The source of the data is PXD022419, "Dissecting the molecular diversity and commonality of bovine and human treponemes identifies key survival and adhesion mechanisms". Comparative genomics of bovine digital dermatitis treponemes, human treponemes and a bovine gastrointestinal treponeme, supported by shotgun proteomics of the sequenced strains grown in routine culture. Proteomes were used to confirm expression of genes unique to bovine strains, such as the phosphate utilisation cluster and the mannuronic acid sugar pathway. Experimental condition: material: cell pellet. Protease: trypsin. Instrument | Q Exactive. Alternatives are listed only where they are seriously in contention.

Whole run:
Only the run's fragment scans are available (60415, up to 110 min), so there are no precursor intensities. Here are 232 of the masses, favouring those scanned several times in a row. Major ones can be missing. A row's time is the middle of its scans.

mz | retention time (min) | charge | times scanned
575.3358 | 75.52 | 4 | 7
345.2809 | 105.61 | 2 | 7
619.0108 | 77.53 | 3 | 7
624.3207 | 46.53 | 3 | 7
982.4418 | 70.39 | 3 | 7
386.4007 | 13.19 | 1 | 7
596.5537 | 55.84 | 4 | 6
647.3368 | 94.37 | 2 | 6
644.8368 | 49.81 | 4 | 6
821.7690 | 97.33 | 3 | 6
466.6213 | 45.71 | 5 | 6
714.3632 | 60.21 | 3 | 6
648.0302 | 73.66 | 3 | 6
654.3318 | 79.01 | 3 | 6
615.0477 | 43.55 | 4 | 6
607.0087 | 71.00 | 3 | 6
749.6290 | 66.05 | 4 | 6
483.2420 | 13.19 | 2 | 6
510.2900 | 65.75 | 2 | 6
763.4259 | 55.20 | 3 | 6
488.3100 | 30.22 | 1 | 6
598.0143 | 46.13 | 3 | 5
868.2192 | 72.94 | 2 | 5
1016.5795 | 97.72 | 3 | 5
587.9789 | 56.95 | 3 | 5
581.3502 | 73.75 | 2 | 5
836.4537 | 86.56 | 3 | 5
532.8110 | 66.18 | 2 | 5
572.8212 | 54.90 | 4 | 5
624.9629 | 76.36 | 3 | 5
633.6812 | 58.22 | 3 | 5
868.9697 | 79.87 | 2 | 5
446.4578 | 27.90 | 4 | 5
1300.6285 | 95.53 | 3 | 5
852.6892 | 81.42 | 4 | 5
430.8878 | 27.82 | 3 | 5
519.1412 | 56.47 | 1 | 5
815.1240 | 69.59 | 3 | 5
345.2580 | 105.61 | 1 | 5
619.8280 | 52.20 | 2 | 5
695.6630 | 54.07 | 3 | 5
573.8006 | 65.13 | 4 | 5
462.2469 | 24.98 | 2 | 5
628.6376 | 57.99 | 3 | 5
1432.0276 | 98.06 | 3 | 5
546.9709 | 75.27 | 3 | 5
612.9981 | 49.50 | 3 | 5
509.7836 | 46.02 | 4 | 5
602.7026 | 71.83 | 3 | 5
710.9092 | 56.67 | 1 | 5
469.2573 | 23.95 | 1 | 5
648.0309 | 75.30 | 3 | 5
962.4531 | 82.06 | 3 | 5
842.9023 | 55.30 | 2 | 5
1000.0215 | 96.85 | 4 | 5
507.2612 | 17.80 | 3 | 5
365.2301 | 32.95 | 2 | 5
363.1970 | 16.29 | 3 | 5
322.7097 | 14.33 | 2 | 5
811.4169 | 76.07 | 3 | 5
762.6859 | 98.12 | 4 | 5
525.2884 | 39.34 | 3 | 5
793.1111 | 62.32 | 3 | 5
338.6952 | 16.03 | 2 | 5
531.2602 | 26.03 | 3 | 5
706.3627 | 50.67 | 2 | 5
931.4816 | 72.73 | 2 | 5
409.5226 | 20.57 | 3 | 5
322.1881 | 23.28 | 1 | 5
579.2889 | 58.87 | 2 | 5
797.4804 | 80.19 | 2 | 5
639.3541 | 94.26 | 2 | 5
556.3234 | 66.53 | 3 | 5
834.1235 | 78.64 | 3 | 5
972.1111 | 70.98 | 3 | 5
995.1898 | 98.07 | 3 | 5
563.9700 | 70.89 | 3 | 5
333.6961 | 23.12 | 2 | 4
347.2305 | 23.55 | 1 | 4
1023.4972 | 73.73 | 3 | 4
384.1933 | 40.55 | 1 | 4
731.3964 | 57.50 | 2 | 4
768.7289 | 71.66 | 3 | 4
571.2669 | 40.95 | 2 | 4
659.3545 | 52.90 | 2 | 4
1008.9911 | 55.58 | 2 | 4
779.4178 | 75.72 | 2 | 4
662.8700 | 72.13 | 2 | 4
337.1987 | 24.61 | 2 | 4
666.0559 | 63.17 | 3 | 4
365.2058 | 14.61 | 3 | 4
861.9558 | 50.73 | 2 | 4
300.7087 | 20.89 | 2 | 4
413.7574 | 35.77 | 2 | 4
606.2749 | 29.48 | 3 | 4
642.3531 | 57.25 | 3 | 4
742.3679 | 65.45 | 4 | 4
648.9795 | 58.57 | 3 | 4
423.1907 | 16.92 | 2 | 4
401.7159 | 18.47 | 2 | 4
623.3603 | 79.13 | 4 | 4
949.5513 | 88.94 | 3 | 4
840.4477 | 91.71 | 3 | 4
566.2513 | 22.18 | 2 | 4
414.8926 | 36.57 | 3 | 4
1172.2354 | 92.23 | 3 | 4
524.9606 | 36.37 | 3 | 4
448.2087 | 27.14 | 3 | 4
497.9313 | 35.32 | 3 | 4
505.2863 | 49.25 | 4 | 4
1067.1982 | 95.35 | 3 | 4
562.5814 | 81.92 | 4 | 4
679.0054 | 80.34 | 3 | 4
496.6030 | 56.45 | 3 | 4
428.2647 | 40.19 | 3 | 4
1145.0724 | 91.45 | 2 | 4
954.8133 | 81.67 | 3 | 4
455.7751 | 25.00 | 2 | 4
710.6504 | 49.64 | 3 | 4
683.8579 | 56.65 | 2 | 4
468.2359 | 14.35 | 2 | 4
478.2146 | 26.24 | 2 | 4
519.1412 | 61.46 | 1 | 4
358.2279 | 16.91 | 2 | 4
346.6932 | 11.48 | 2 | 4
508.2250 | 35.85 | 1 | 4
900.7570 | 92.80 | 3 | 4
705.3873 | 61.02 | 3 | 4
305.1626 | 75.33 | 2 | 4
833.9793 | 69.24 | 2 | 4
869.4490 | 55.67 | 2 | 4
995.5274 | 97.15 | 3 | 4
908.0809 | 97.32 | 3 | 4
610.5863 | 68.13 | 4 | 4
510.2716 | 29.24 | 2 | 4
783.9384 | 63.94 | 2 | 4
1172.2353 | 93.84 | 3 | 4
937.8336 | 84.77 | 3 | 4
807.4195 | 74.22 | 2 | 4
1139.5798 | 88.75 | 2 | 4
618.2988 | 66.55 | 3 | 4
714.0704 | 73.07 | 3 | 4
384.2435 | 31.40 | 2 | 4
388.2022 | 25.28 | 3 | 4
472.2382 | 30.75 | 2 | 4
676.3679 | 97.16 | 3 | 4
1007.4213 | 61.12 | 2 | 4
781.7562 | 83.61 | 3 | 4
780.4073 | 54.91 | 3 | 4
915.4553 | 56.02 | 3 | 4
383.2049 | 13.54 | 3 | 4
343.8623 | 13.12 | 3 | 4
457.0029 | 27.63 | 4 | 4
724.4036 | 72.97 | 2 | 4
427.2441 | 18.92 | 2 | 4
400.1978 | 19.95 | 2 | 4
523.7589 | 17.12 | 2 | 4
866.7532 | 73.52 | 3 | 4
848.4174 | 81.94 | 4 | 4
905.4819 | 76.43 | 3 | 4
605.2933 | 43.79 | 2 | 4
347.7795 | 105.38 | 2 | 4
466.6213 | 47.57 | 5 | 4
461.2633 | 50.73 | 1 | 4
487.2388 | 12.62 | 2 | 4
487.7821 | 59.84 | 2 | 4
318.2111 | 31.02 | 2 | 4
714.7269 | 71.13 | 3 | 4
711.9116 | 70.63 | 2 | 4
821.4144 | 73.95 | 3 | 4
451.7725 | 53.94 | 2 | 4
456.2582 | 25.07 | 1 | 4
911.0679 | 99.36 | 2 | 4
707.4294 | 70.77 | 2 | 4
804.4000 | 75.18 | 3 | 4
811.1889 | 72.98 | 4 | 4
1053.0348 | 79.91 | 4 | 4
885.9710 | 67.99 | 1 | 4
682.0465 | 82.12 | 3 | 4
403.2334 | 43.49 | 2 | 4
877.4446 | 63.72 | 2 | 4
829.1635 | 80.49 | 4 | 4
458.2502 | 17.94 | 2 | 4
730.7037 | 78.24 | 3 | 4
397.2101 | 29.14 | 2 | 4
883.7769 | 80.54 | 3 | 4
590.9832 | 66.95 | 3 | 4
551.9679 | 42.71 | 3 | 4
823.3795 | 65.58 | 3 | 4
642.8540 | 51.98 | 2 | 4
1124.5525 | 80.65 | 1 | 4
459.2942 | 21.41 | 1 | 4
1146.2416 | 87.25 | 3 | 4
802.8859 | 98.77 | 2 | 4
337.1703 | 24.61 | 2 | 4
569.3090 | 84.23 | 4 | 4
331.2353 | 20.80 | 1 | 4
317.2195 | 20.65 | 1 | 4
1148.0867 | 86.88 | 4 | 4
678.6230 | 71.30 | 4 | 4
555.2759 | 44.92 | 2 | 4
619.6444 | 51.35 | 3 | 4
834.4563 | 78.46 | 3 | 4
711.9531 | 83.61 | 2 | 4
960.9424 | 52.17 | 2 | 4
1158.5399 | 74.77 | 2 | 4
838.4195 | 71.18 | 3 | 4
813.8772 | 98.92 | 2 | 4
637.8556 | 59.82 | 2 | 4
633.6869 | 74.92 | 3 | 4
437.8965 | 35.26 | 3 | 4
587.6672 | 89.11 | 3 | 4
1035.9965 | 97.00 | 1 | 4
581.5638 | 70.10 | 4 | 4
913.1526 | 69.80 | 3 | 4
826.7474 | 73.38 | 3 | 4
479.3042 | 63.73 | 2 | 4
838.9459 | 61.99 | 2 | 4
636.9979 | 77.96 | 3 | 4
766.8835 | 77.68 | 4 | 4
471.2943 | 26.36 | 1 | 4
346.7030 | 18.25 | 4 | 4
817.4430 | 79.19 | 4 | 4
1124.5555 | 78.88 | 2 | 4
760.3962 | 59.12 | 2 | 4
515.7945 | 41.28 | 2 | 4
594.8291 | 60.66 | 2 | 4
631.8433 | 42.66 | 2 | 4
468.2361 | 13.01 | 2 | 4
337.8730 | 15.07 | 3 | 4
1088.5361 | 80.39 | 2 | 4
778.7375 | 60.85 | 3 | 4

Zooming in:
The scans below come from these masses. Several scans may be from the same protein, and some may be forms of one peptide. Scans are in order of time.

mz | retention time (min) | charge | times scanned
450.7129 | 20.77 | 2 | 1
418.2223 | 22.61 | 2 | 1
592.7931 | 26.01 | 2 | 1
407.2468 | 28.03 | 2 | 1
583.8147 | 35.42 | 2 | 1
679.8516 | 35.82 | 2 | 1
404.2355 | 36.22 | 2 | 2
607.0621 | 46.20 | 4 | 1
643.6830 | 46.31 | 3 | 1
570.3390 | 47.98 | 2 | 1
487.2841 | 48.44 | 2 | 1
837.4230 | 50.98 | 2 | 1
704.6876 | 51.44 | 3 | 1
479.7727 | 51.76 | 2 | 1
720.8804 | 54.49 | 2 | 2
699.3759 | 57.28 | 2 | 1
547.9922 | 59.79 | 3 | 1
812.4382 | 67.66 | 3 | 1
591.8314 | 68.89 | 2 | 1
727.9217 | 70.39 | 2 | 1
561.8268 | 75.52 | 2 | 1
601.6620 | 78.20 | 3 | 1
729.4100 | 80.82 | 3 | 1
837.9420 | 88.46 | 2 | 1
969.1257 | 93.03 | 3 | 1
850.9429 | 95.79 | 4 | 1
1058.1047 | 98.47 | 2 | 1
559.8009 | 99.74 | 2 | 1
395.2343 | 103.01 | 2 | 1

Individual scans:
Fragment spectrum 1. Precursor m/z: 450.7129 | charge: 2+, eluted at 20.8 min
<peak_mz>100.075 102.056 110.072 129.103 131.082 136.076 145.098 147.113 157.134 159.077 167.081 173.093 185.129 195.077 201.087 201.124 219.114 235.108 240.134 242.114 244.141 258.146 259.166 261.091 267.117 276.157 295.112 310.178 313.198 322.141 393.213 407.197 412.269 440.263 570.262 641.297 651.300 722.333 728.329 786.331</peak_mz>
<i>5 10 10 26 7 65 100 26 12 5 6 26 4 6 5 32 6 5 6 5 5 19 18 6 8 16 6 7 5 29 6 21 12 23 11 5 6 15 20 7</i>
Proposed sequence: TASAYMEK
Assignment confidence: 99%
Competing matches: none in contention
Fragment ions: 102.056 -> Imm-E, 129.103 -> y1-H2O, 131.082 -> int AS-CO, 136.076 -> Imm-Y, 145.098 -> a2, 147.113 -> y1, 159.077 -> int AS, 173.093 -> b2, 235.108 -> int AY, 242.114 -> b3-H2O, 258.146 -> y2-H2O, 261.091 -> int ME, 267.117 -> int YM-CO, 276.157 -> y2, 295.112 -> int YM, 322.141 -> int SAY, 407.197 -> y3, 570.262 -> y4, 641.297 -> y5, 728.329 -> y6

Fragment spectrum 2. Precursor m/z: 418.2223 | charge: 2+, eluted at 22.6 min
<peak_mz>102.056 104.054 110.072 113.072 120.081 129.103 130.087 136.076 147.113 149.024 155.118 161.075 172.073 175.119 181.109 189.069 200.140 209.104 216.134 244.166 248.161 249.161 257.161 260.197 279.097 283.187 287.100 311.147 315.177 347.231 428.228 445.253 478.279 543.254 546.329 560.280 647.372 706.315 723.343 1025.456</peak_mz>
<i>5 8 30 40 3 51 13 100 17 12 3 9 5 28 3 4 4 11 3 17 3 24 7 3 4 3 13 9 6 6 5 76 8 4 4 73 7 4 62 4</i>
Proposed sequence: GMTAQSLK
Assignment confidence: 90%
Competing matches: none in contention
Fragment ions: 104.054 -> Imm-M, 129.103 -> y1-H2O, 130.087 -> y1-NH3, 147.113 -> y1, 161.075 -> a2, 189.069 -> b2, 260.197 -> y2, 347.231 -> y3, 546.329 -> y5, 647.372 -> y6

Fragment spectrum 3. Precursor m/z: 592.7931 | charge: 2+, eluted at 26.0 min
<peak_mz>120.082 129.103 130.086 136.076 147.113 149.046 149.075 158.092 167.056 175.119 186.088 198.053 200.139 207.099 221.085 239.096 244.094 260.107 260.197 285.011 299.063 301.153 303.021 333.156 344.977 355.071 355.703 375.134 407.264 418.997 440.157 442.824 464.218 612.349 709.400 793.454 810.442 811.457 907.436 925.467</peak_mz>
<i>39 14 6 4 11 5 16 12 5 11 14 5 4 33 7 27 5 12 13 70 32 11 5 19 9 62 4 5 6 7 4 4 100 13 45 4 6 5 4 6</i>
Proposed sequence: MQDTPPTAPAR
Assignment confidence: 99%
Competing matches: none in contention
Fragment ions: 158.092 -> y1-NH3, 175.119 -> y1, 260.107 -> b2, 375.134 -> b3, 612.349 -> y6, 709.400 -> y7, 810.442 -> y8, 925.467 -> y9

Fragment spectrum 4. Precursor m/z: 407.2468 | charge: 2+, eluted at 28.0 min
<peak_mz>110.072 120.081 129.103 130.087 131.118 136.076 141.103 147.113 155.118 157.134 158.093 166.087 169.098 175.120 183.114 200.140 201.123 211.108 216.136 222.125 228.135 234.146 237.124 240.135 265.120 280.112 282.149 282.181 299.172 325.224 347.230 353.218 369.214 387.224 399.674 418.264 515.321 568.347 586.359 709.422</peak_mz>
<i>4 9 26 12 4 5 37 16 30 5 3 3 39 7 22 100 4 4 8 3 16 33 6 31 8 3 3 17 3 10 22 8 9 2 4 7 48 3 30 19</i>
Proposed sequence: NIAPALSK
Assignment confidence: 99%
Competing matches: none in contention
Fragment ions: 129.103 -> y1-H2O, 130.087 -> y1-NH3, 141.103 -> int AP-CO, 147.113 -> y1, 169.098 -> int AP, 200.140 -> a2, 201.123 -> y4-NH3^2, 211.108 -> b2-NH3, 216.136 -> y2-H2O, 228.135 -> b2, 234.146 -> y2, 240.135 -> int APA, 282.149 -> b3-NH3, 282.181 -> int IAP, 299.172 -> b3, 347.230 -> y3, 353.218 -> int IAPA, 369.214 -> int PALS, 418.264 -> y4, 515.321 -> y5, 568.347 -> y6-H2O, 586.359 -> y6

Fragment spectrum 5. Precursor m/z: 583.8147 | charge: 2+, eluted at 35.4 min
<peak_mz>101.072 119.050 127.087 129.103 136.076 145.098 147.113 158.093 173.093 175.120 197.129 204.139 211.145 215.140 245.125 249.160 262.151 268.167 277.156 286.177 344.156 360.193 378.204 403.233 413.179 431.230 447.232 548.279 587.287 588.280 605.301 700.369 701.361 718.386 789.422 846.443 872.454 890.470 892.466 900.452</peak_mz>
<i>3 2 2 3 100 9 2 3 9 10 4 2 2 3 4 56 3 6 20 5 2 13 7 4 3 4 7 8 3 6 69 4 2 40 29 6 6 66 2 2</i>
Proposed sequence: YLTALGTGQSR
Assignment confidence: 99%
Competing matches: none in contention
Fragment ions: 101.072 -> Imm-Q, 136.076 -> Imm-Y, 145.098 -> int TA-CO, 158.093 -> y1-NH3, 173.093 -> int TA, 175.120 -> y1, 197.129 -> int LT-H2O, 215.140 -> int LT, 245.125 -> y2-NH3, 249.160 -> a2, 262.151 -> y2, 268.167 -> int LTA-H2O, 277.156 -> b2, 286.177 -> int LTA, 344.156 -> int GTGQ, 360.193 -> b3-H2O, 378.204 -> b3, 431.230 -> b4-H2O, 447.232 -> y4, 548.279 -> y5, 587.287 -> y6-H2O, 588.280 -> y6-NH3, 605.301 -> y6, 700.369 -> y7-H2O, 701.361 -> y7-NH3, 718.386 -> y7, 789.422 -> y8, 872.454 -> y9-H2O, 890.470 -> y9

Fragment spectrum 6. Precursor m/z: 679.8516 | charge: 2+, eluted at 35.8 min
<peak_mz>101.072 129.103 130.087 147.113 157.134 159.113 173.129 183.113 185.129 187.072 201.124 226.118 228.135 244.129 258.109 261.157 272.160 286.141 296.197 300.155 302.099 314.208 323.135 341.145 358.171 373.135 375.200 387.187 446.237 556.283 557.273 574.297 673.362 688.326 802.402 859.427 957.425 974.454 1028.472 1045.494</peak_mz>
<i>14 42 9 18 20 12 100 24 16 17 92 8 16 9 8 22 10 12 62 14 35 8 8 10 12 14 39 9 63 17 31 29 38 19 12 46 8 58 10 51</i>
Proposed sequence: LSLADGEVQANNK
Assignment confidence: 99%
Competing matches: none in contention
Fragment ions: 101.072 -> Imm-Q, 129.103 -> y1-H2O, 130.087 -> y1-NH3, 147.113 -> y1, 157.134 -> int LA-CO, 173.129 -> a2, 183.113 -> b2-H2O, 185.129 -> int LA, 187.072 -> int AD, 201.124 -> b2, 228.135 -> int VQ, 244.129 -> y2-NH3, 261.157 -> y2, 272.160 -> int SLA, 286.141 -> int GEV, 296.197 -> b3-H2O, 300.155 -> int LAD, 302.099 -> int DGE, 314.208 -> b3, 358.171 -> y3-NH3, 373.135 -> int ADGE, 375.200 -> y3, 387.187 -> int SLAD, 446.237 -> y4, 557.273 -> y5-NH3, 574.297 -> y5, 673.362 -> y6, 802.402 -> y7, 859.427 -> y8, 957.425 -> y9-NH3, 974.454 -> y9, 1028.472 -> y10-NH3, 1045.494 -> y10

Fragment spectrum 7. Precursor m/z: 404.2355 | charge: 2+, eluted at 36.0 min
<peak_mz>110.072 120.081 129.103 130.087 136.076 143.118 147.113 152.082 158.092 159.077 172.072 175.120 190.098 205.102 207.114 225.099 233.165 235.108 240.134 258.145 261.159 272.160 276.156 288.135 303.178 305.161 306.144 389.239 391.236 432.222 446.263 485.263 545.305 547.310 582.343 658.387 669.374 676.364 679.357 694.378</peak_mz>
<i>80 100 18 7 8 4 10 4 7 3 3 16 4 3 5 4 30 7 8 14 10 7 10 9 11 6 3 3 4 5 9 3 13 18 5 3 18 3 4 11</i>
Proposed sequence: IFTGLEK
Assignment confidence: 95%
Competing matches: none in contention
Fragment ions: 120.081 -> Imm-F, 129.103 -> y1-H2O, 130.087 -> y1-NH3, 147.113 -> y1, 159.077 -> int TG, 233.165 -> a2, 258.145 -> y2-H2O, 261.159 -> b2, 272.160 -> int TGL, 276.156 -> y2, 288.135 -> int FTG-H2O, 306.144 -> int FTG, 389.239 -> y3, 446.263 -> y4, 547.310 -> y5, 676.364 -> y6-H2O, 694.378 -> y6

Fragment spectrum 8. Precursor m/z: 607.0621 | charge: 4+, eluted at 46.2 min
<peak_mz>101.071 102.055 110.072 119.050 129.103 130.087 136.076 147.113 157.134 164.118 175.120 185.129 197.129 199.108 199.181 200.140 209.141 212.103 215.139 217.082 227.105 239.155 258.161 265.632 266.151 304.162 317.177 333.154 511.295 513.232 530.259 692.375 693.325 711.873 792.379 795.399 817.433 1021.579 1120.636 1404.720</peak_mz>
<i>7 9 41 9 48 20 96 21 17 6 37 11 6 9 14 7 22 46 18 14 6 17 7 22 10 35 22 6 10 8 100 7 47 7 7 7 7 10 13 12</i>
Proposed sequence: QGKKDPPVWVTDAPNVYPEER
Assignment confidence: 90%
Competing matches: none in contention
Fragment ions: 101.071 -> a1, 102.055 -> Imm-E, 136.076 -> Imm-Y, 175.120 -> y1, 197.129 -> int PV, 199.108 -> int PE-CO, 212.103 -> int PN, 217.082 -> int TD, 227.105 -> int PE, 265.632 -> y4^2, 304.162 -> y2, 513.232 -> y4-NH3, 530.259 -> y4, 693.325 -> y5, 711.873 -> b13^2, 817.433 -> b15^2, 1404.720 -> b13-H2O

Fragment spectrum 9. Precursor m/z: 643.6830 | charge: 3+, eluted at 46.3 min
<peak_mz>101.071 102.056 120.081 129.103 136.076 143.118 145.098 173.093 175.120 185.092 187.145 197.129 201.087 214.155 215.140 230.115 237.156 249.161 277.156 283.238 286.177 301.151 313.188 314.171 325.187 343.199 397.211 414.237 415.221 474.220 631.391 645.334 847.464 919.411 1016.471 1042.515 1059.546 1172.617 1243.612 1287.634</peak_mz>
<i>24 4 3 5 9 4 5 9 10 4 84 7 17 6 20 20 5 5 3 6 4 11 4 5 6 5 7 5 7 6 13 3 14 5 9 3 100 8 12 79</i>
Proposed sequence: TIAELTQIPDTDKNTIR
Assignment confidence: 99%
Competing matches: none in contention
Fragment ions: 101.071 -> Imm-Q, 102.056 -> Imm-E, 173.093 -> int AE-CO, 175.120 -> y1, 187.145 -> a2, 197.129 -> b2-H2O, 201.087 -> int AE, 215.140 -> b2, 230.115 -> int TQ, 286.177 -> b3, 314.171 -> int IAE, 325.187 -> int LTQ-H2O, 343.199 -> int LTQ, 397.211 -> b4-H2O, 415.221 -> b4, 631.391 -> y5, 847.464 -> y7, 1042.515 -> y9-NH3, 1059.546 -> y9

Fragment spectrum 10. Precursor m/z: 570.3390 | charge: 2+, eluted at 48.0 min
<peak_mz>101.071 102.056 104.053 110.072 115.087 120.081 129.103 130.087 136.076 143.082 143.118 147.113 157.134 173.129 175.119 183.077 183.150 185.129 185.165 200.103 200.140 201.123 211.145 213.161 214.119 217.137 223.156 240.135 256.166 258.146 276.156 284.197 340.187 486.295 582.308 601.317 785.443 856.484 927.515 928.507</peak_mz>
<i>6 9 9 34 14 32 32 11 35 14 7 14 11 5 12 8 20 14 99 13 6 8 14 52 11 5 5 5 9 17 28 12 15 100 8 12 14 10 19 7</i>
Proposed sequence: VLAAALDPIEK
Assignment confidence: 99%
Competing matches: none in contention
Fragment ions: 102.056 -> Imm-E, 115.087 -> int AA-CO, 129.103 -> y1-H2O, 130.087 -> y1-NH3, 143.082 -> int AA, 147.113 -> y1, 157.134 -> int LA-CO, 183.150 -> int PI-CO, 185.129 -> int LA, 185.165 -> a2, 211.145 -> int PI, 213.161 -> b2, 214.119 -> int AAA, 256.166 -> int LAA, 258.146 -> y2-H2O, 276.156 -> y2, 284.197 -> b3, 340.187 -> int PIE, 486.295 -> y4, 601.317 -> y5, 785.443 -> y7, 856.484 -> y8, 927.515 -> y9

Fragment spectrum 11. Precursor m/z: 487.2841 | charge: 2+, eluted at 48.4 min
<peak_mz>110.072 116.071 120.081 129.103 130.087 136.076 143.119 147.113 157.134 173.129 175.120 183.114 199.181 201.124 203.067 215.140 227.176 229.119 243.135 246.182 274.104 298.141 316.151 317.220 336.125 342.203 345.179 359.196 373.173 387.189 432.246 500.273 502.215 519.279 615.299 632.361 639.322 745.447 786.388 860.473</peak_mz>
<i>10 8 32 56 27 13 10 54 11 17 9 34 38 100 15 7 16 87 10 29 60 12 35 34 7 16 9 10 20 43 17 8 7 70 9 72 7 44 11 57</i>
Proposed sequence: IDILSDAVK
Assignment confidence: 99%
Competing matches: none in contention
Fragment ions: 129.103 -> y1-H2O, 130.087 -> y1-NH3, 147.113 -> y1, 199.181 -> int IL-CO, 201.124 -> a2, 203.067 -> int SD, 227.176 -> int IL, 229.119 -> b2, 246.182 -> y2, 274.104 -> int SDA, 298.141 -> int LSD-H2O, 316.151 -> int LSD, 317.220 -> y3, 342.203 -> b3, 373.173 -> int SDAV, 387.189 -> int LSDA, 432.246 -> y4, 519.279 -> y5, 632.361 -> y6, 745.447 -> y7, 860.473 -> y8

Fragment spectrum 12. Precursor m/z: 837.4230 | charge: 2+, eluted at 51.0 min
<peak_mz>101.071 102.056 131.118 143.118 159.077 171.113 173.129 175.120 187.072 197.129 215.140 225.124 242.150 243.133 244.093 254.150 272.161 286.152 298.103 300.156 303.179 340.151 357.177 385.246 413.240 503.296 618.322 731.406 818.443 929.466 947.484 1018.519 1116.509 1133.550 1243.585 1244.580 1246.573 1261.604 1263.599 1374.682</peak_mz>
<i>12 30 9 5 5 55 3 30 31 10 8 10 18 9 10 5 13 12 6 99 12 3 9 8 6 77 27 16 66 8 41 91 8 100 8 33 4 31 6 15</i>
Proposed sequence: LGELQDAESLDSIQR
Assignment confidence: 99%
Competing matches: none in contention
Fragment ions: 101.071 -> Imm-Q, 102.056 -> Imm-E, 143.118 -> a2, 159.077 -> int GE-CO, 171.113 -> b2, 175.120 -> y1, 187.072 -> int GE, 215.140 -> int EL-CO, 225.124 -> int EL-H2O, 242.150 -> int LQ, 243.133 -> int EL, 244.093 -> int QD, 272.161 -> a3, 286.152 -> y2-NH3, 300.156 -> b3, 303.179 -> y2, 357.177 -> int LQD, 385.246 -> a4, 413.240 -> b4, 503.296 -> y4, 618.322 -> y5, 731.406 -> y6, 818.443 -> y7, 929.466 -> y8-H2O, 947.484 -> y8, 1018.519 -> y9, 1133.550 -> y10, 1243.585 -> y11-H2O, 1244.580 -> y11-NH3, 1261.604 -> y11, 1374.682 -> y12

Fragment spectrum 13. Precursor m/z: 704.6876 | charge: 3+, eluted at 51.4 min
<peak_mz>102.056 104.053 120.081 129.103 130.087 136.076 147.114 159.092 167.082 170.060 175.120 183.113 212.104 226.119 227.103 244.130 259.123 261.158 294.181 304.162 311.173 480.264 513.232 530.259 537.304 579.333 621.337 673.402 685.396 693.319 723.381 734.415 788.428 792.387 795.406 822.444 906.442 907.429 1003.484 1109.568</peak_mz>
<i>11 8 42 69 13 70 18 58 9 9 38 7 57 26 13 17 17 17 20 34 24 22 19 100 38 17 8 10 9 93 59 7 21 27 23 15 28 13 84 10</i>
Relative to scan 8, the neutral mass is about 313.18 Da lighter. Recurring here: that scan's y1, y2, y4 and y5.
Proposed sequence: KDPPVWVTDAPNVYPEER
Assignment confidence: 99%
Competing matches: none in contention
Fragment ions: 102.056 -> Imm-E, 136.076 -> Imm-Y, 159.092 -> Imm-W, 175.120 -> y1, 212.104 -> int PN, 226.119 -> b2-H2O, 227.103 -> b2-NH3, 244.130 -> b2, 294.181 -> int PPV, 304.162 -> y2, 311.173 -> int PNV, 480.264 -> int PPVW, 513.232 -> y4-NH3, 530.259 -> y4, 537.304 -> b5, 579.333 -> int PPVWV, 693.319 -> y5, 723.381 -> b6, 792.387 -> y6, 822.444 -> b7, 906.442 -> y7, 1003.484 -> y8, 1109.568 -> b10

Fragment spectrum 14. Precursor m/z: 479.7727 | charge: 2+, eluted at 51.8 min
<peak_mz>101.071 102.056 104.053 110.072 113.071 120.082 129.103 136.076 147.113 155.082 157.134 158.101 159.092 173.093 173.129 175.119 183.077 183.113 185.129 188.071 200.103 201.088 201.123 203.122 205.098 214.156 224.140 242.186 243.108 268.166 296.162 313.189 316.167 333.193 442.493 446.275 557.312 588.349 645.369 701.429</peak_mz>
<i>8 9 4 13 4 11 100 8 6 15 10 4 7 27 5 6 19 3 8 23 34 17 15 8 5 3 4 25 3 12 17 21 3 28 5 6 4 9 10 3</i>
Proposed sequence: EAIAQLKW
Assignment confidence: 99%
Competing matches: none in contention
Fragment ions: 101.071 -> Imm-Q, 102.056 -> a1, 159.092 -> Imm-W, 173.093 -> a2, 183.077 -> b2-H2O, 201.088 -> b2, 205.098 -> y1, 296.162 -> b3-H2O, 313.189 -> int IAQ, 316.167 -> y2-NH3, 333.193 -> y2, 446.275 -> y3, 557.312 -> y4-NH3, 645.369 -> y5

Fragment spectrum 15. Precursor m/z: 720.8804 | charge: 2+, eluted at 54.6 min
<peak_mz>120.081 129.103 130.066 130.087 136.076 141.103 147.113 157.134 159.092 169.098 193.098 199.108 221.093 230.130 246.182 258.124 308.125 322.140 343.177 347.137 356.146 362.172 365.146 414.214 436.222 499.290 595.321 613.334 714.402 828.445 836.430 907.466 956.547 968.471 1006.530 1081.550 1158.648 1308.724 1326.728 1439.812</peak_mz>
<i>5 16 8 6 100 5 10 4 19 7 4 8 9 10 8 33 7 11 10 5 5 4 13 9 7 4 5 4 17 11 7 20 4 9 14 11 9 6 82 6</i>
Proposed sequence: SAYLVAAENAIYR
Assignment confidence: 90%
Competing matches: none in contention
Fragment ions: 136.076 -> Imm-Y, 322.140 -> b3, 836.430 -> y7, 907.466 -> y8, 1006.530 -> y9
Apparently also in the isolation window: SGYGVWAIPATTKNPEEIVK [z=3] - 147.113 -> y1, 246.182 -> y2, 308.125 -> b3, 365.146 -> b4, 714.402 -> y6, 828.445 -> y7, 956.547 -> y8, 1326.728 -> y12, 1439.812 -> y13

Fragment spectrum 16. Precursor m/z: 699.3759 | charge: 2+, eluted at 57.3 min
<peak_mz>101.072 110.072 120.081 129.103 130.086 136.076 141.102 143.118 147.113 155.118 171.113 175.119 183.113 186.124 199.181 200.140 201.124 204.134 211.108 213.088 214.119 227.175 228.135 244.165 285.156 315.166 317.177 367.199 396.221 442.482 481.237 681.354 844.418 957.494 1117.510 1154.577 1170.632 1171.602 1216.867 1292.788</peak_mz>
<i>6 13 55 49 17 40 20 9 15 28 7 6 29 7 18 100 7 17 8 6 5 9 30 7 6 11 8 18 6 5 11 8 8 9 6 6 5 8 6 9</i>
Proposed sequence: NIGGVLYSLNYGK
Assignment confidence: 99%
Competing matches: none in contention
Fragment ions: 129.103 -> y1-H2O, 130.086 -> y1-NH3, 136.076 -> Imm-Y, 143.118 -> int IG-CO, 147.113 -> y1, 171.113 -> int IG, 183.113 -> int SL-H2O, 186.124 -> y2-H2O, 200.140 -> a2, 201.124 -> int SL, 204.134 -> y2, 211.108 -> b2-NH3, 214.119 -> int GGV, 228.135 -> b2, 285.156 -> b3, 315.166 -> int SLN, 367.199 -> y3, 481.237 -> y4, 681.354 -> y6, 844.418 -> y7, 957.494 -> y8, 1170.632 -> y11

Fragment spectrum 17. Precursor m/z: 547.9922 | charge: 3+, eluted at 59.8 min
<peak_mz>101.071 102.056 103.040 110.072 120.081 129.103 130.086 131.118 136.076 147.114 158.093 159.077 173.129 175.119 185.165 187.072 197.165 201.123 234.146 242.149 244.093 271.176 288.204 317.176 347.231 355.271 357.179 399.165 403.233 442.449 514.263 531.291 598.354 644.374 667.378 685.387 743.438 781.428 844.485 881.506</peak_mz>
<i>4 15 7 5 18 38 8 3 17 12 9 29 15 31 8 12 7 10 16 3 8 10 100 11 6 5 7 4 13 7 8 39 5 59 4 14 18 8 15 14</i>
Proposed sequence: KLINESLTVLQDLR
Assignment confidence: 99%
Competing matches: none in contention
Fragment ions: 101.071 -> Imm-Q, 102.056 -> Imm-E, 158.093 -> y1-NH3, 173.129 -> int SL-CO, 175.119 -> y1, 201.123 -> int SL, 242.149 -> int LQ, 244.093 -> int NE, 271.176 -> y2-NH3, 288.204 -> y2, 355.271 -> b3, 357.179 -> int INE, 403.233 -> y3, 514.263 -> y4-NH3, 531.291 -> y4, 598.354 -> b5, 644.374 -> y5, 667.378 -> b6-H2O, 685.387 -> b6, 743.438 -> y6, 844.485 -> y7, 881.506 -> b8-H2O

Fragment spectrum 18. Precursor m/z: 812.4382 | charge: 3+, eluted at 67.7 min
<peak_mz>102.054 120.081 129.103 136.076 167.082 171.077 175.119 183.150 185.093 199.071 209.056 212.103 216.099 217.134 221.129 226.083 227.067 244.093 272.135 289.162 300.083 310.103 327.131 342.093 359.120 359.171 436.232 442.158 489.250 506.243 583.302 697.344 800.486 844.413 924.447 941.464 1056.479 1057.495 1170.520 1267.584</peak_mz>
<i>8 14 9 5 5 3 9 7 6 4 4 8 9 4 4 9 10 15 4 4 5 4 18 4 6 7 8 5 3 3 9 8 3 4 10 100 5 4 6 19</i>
Proposed sequence: TFKPLFETVC[Carbamidomethyl]SPIDPSIITAAK
Assignment confidence: 60%
Competing matches: none in contention
Fragment ions: 102.054 -> Imm-E, 120.081 -> Imm-F, 129.103 -> y1-H2O, 221.129 -> a2, 800.486 -> y8
Apparently also in the isolation window: NEDPNDPFNFFNR [z=2] - 175.119 -> y1, 244.093 -> b2, 289.162 -> y2, 359.120 -> b3, 436.232 -> y3, 583.302 -> y4, 697.344 -> y5, 844.413 -> y6, 941.464 -> y7, 1267.584 -> y10

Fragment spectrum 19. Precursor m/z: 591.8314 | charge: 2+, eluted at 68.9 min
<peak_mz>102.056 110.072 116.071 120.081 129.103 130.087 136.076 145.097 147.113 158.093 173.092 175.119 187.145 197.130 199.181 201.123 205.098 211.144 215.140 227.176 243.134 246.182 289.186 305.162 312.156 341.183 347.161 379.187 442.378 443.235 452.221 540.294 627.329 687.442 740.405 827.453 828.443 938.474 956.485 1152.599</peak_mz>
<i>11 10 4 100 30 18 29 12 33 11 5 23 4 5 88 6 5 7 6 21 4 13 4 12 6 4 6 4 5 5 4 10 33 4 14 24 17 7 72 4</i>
Proposed sequence: LIESLSAFFR
Assignment confidence: 99%
Competing matches: none in contention
Fragment ions: 102.056 -> Imm-E, 120.081 -> Imm-F, 158.093 -> y1-NH3, 175.119 -> y1, 199.181 -> a2, 201.123 -> int SL, 215.140 -> int IE-CO, 227.176 -> b2, 243.134 -> int IE, 305.162 -> y2-NH3, 540.294 -> y4, 627.329 -> y5, 740.405 -> y6, 938.474 -> y8-H2O, 956.485 -> y8

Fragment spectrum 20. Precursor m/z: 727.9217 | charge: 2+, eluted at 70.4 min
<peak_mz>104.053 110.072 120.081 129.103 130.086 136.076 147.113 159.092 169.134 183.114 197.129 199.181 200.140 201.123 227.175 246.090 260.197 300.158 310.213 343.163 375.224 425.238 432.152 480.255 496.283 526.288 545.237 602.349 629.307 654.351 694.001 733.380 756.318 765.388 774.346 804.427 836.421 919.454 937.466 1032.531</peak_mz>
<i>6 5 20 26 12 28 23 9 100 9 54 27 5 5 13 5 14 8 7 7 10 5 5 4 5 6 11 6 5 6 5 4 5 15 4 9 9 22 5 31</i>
Proposed sequence: ILPVIDAMNIDLK
Assignment confidence: 99%
Competing matches: none in contention
Fragment ions: 104.053 -> Imm-M, 129.103 -> y1-H2O, 130.086 -> y1-NH3, 147.113 -> y1, 199.181 -> a2, 227.175 -> b2, 260.197 -> y2, 300.158 -> int IDA, 310.213 -> int LPV, 343.163 -> int NID, 375.224 -> y3, 425.238 -> int PVID, 432.152 -> int DAMN, 602.349 -> y5, 804.427 -> y7, 919.454 -> y8, 1032.531 -> y9

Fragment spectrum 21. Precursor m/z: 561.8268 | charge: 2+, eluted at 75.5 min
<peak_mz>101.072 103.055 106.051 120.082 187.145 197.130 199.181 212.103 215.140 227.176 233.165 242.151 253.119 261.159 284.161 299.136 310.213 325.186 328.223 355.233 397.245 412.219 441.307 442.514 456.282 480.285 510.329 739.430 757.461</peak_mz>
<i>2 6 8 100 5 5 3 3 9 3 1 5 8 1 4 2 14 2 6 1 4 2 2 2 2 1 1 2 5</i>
Proposed sequence: ITLLQTSIFS
Assignment confidence: 99%
Competing matches: none in contention
Fragment ions: 101.072 -> Imm-Q, 106.051 -> y1, 120.082 -> Imm-F, 187.145 -> a2, 197.130 -> b2-H2O, 199.181 -> int LL-CO, 215.140 -> b2, 227.176 -> int LL, 233.165 -> int IF-CO, 242.151 -> int LQ, 253.119 -> y2, 261.159 -> int IF, 310.213 -> b3-H2O, 328.223 -> b3, 355.233 -> int LLQ, 441.307 -> b4, 456.282 -> int TLLQ, 739.430 -> b7-H2O

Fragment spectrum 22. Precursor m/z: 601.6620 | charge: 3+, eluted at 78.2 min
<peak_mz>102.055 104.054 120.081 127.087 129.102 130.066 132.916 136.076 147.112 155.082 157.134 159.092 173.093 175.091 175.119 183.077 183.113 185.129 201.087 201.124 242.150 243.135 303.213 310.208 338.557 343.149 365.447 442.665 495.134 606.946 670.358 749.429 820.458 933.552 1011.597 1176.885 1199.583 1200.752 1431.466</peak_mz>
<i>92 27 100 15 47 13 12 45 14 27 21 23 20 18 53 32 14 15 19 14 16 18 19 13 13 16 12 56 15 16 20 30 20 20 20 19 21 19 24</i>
Proposed sequence: EAEVGALEALAAIFDRK
Assignment confidence: 90%
Competing matches: none in contention
Fragment ions: 102.055 -> a1, 120.081 -> Imm-F, 129.102 -> y1-H2O, 147.112 -> y1, 173.093 -> a2, 183.077 -> b2-H2O, 201.087 -> b2, 242.150 -> int GAL, 303.213 -> y2, 749.429 -> y6, 820.458 -> y7, 933.552 -> y8

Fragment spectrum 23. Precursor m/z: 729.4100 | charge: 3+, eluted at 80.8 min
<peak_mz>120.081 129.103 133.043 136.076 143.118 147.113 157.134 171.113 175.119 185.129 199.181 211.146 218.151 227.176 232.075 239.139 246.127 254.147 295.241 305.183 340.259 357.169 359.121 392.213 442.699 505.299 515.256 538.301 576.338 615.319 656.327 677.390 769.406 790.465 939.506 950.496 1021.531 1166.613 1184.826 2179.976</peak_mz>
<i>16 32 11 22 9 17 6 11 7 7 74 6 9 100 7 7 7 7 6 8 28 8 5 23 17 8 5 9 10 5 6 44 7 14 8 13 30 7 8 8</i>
Proposed sequence: LLLLADDGALGIAC[Carbamidomethyl]ITALSSAK
Assignment confidence: 99%
Competing matches: none in contention
Fragment ions: 129.103 -> y1-H2O, 133.043 -> Imm-C(cam), 143.118 -> int LG-CO, 147.113 -> y1, 157.134 -> int LA-CO, 171.113 -> int LG, 185.129 -> int LA, 199.181 -> a2, 218.151 -> y2, 227.176 -> b2, 232.075 -> int AC[Carbamidomethyl], 305.183 -> y3, 340.259 -> b3, 359.121 -> int ADDG, 392.213 -> y4, 505.299 -> y5, 576.338 -> y6, 677.390 -> y7, 790.465 -> y8, 950.496 -> y9, 1021.531 -> y10

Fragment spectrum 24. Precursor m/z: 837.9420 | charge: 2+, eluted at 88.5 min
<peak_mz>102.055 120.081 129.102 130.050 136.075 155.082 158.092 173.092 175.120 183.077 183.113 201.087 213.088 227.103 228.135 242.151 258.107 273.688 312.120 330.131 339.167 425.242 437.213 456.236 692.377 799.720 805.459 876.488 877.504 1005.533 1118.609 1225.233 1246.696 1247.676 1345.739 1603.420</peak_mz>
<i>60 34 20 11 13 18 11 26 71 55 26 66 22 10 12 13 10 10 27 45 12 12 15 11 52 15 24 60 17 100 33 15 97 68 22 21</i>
Relative to scan 22, this peptide measures about 128.09 Da lighter. Recurring here: that scan's b2. Shifted by that mass: scan 22's y2 to 175.120 (y1 here), y7 to 692.377 (y6 here), y8 to 805.459 (y7 here).
Proposed sequence: EAEVGALEALAAIFDR
Assignment confidence: 99%
Competing matches: none in contention
Fragment ions: 102.055 -> a1, 120.081 -> Imm-F, 158.092 -> y1-NH3, 173.092 -> a2, 175.120 -> y1, 183.077 -> b2-H2O, 201.087 -> b2, 228.135 -> int VGA, 242.151 -> int GAL, 312.120 -> b3-H2O, 330.131 -> b3, 437.213 -> y3, 692.377 -> y6, 805.459 -> y7, 876.488 -> y8, 1005.533 -> y9, 1118.609 -> y10, 1246.696 -> y12, 1345.739 -> y13

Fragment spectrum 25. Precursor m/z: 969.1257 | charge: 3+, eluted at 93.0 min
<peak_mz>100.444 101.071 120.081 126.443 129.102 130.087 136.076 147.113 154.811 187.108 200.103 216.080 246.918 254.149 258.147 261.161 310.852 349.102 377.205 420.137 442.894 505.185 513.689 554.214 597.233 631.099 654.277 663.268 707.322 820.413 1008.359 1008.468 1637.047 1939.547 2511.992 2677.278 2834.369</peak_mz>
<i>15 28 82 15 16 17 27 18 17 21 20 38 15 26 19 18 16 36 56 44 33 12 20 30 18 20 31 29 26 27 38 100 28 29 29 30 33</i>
Proposed sequence: C[Carbamidomethyl]MGAMGTTESVQALSIFLGMLNSETEK
Assignment confidence: 90%
Competing matches: none in contention
Fragment ions: 101.071 -> Imm-Q, 120.081 -> Imm-F, 129.102 -> y1-H2O, 130.087 -> y1-NH3, 147.113 -> y1, 187.108 -> int SV, 200.103 -> int QA, 258.147 -> y2-H2O, 261.161 -> int IF, 349.102 -> b3, 377.205 -> y3, 420.137 -> b4, 707.322 -> y6, 820.413 -> y7, 1008.359 -> b10-H2O, 1008.468 -> y9

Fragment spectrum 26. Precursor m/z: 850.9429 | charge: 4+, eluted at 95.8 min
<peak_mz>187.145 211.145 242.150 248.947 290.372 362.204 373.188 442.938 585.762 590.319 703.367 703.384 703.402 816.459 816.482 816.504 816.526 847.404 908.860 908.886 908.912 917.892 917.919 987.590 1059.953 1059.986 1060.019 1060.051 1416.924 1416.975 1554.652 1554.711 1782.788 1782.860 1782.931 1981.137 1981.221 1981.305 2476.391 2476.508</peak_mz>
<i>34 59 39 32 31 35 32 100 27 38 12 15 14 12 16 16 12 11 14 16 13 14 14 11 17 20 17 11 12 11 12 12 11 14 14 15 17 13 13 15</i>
Proposed sequence: LPDSYHTAVKDIANQDNISINQFIVSAVAEK
Assignment confidence: 60%
Competing matches: none in contention
Fragment ions: 211.145 -> b2, 703.384 -> y13^2, 703.402 -> y7, 816.482 -> y8

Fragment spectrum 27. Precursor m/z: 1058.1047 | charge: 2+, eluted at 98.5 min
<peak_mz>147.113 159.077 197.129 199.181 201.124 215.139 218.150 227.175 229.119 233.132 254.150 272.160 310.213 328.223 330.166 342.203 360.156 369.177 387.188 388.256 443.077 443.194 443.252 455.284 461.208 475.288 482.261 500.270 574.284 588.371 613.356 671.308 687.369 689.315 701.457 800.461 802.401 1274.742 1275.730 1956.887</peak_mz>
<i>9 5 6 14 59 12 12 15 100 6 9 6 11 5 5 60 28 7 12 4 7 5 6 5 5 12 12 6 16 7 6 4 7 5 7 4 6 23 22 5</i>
Proposed sequence: DIILTGLDPFDTLILSAVAK
Assignment confidence: 99%
Competing matches: none in contention
Fragment ions: 147.113 -> y1, 159.077 -> int TG, 197.129 -> int LT-H2O, 199.181 -> int II-CO, 201.124 -> a2, 215.139 -> int LT, 218.150 -> y2, 227.175 -> int II, 229.119 -> b2, 254.150 -> int LTG-H2O, 272.160 -> int LTG, 310.213 -> int ILT-H2O, 328.223 -> int ILT, 330.166 -> int DTL, 342.203 -> b3, 360.156 -> int DPF, 387.188 -> int TGLD, 388.256 -> y4, 443.252 -> int DTLI, 455.284 -> b4, 475.288 -> y5, 574.284 -> int PFDTL, 588.371 -> y6, 613.356 -> b6, 687.369 -> int PFDTLI, 701.457 -> y7, 1274.742 -> y12

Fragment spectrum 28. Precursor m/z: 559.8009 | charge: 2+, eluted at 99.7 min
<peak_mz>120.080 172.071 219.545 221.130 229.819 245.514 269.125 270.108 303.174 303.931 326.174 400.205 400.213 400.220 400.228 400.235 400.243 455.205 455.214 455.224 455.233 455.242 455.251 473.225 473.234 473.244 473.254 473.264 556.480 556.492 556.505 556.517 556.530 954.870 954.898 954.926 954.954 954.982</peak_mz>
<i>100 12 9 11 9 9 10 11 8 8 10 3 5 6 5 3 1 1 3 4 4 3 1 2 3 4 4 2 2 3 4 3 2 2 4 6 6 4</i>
Proposed sequence: [Gln->pyro-Glu]-QLTFVFPGNI
Assignment confidence: 30%
Competing matches: none in contention
Fragment ions: 120.080 -> Imm-F, 172.071 -> int GN, 269.125 -> int PGN, 326.174 -> b3, 400.220 -> y4, 455.233 -> b4-H2O, 473.244 -> b4

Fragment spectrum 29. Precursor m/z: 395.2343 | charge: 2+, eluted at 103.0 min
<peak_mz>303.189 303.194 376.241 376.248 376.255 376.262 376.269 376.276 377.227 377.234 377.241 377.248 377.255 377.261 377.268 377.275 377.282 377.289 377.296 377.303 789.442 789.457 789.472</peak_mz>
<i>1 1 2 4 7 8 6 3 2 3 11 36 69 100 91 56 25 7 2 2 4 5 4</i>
Proposed sequence: none found

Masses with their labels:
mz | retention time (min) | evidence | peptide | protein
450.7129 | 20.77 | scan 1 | TASAYMEK | Lipoprotein LPP20-like domain-containing protein (A0A0B7GUR4)
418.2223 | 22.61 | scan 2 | GMTAQSLK | Lipoprotein LPP20-like domain-containing protein (A0A0B7GUR4)
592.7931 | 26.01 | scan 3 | MQDTPPTAPAR | amrS
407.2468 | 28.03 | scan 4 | NIAPALSK | HEAT repeat domain-containing protein (A0A0B7GYE4)
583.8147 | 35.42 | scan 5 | YLTALGTGQSR | Lipoprotein LPP20-like domain-containing protein (A0A0B7GUR4)
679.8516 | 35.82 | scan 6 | LSLADGEVQANNK | Lipoprotein LPP20-like domain-containing protein (A0A0B7GUR4)
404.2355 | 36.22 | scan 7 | IFTGLEK | Lipoprotein LPP20-like domain-containing protein (A0A0B7GUR4)
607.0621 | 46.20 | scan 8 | QGKKDPPVWVTDAPNVYPEER | Lipoprotein LPP20-like domain-containing protein (A0A0B7GUR4)
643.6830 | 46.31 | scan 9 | TIAELTQIPDTDKNTIR | Lipoprotein LPP20-like domain-containing protein (A0A0B7GUR4)
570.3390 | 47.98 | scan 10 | VLAAALDPIEK | amrS
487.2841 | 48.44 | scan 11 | IDILSDAVK | HEAT repeat domain-containing protein (A0A0B7GYE4)
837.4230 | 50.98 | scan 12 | LGELQDAESLDSIQR | HEAT repeat domain-containing protein (A0A0B7GYE4)
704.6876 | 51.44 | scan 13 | KDPPVWVTDAPNVYPEER | Lipoprotein LPP20-like domain-containing protein (A0A0B7GUR4)
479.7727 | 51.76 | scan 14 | EAIAQLKW | HEAT repeat domain-containing protein (A0A0B7GYE4)
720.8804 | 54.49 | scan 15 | SAYLVAAENAIYR | Lipoprotein LPP20-like domain-containing protein (A0A0B7GUR4)
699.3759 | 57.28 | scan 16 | NIGGVLYSLNYGK | amrS
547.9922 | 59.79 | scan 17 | KLINESLTVLQDLR | HEAT repeat domain-containing protein (A0A0B7GYE4)
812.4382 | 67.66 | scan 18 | TFKPLFETVC[Carbamidomethyl]SPIDPSIITAAK (uncertain) | HEAT repeat domain-containing protein (A0A0B7GYE4), if the peptide is right
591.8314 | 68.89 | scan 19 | LIESLSAFFR | Helicase XPB/Ssl2 N-terminal domain-containing protein (A0AAE6IUR6)
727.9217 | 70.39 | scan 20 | ILPVIDAMNIDLK | amrS
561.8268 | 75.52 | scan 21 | ITLLQTSIFS | Helicase XPB/Ssl2 N-terminal domain-containing protein (A0AAE6IUR6)
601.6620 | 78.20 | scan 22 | EAEVGALEALAAIFDRK | Lipoprotein LPP20-like domain-containing protein (A0A0B7GUR4)
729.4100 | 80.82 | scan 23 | LLLLADDGALGIAC[Carbamidomethyl]ITALSSAK | HEAT repeat domain-containing protein (A0A0B7GYE4)
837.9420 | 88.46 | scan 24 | EAEVGALEALAAIFDR | Lipoprotein LPP20-like domain-containing protein (A0A0B7GUR4)
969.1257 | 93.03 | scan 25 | C[Carbamidomethyl]MGAMGTTESVQALSIFLGMLNSETEK | HEAT repeat domain-containing protein (A0A0B7GYE4)
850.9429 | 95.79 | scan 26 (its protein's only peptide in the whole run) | LPDSYHTAVKDIANQDNISINQFIVSAVAEK (uncertain) | HicB family protein (A0A1H9D1K7), if the peptide is right (rests on one peptide)
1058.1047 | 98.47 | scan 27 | DIILTGLDPFDTLILSAVAK | Helicase XPB/Ssl2 N-terminal domain-containing protein (A0AAE6IUR6)
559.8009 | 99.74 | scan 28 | [Gln->pyro-Glu]-QLTFVFPGNI (only a guess) | amrS, if the peptide is right
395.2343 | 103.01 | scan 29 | unknown | -

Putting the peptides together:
- Scans 1, 2, 5, 6, 7, 8, 9, 13, 15, 22 and 24: 11 peptides of Lipoprotein LPP20-like domain-containing protein (FUT82_13785, A0A0B7GUR4, Treponema phagedenis). These scans cover residues 25-56, 58-74, 143-150, 157-173, 180-192, 210-217, 270-282 and 323-329 of its 350 residues.
- Scans 3, 10, 16 and 20: 4 peptides of AmmeMemoRadiSam system radical SAM enzyme (amrS, A0A0B7GXE0, Treponema phagedenis). These scans cover residues 36-59, 167-179 and 254-264 of its 284 residues. Scan 28 may belong here too.
- Scans 4, 11, 12, 14, 17, 23 and 25: 7 peptides of HEAT repeat domain-containing protein (FUT82_07410, A0A0B7GYE4, Treponema phagedenis). These scans cover residues 43-51, 92-128, 256-277, 312-338 and 384-391 of its 391 residues. Scan 18 may belong here too.
- Scans 19, 21 and 27: 3 peptides of Helicase XPB/Ssl2 N-terminal domain-containing protein (FUT82_11575, A0AAE6IUR6, Treponema phagedenis). These scans cover residues 41-50, 56-75 and 673-682 of its 682 residues.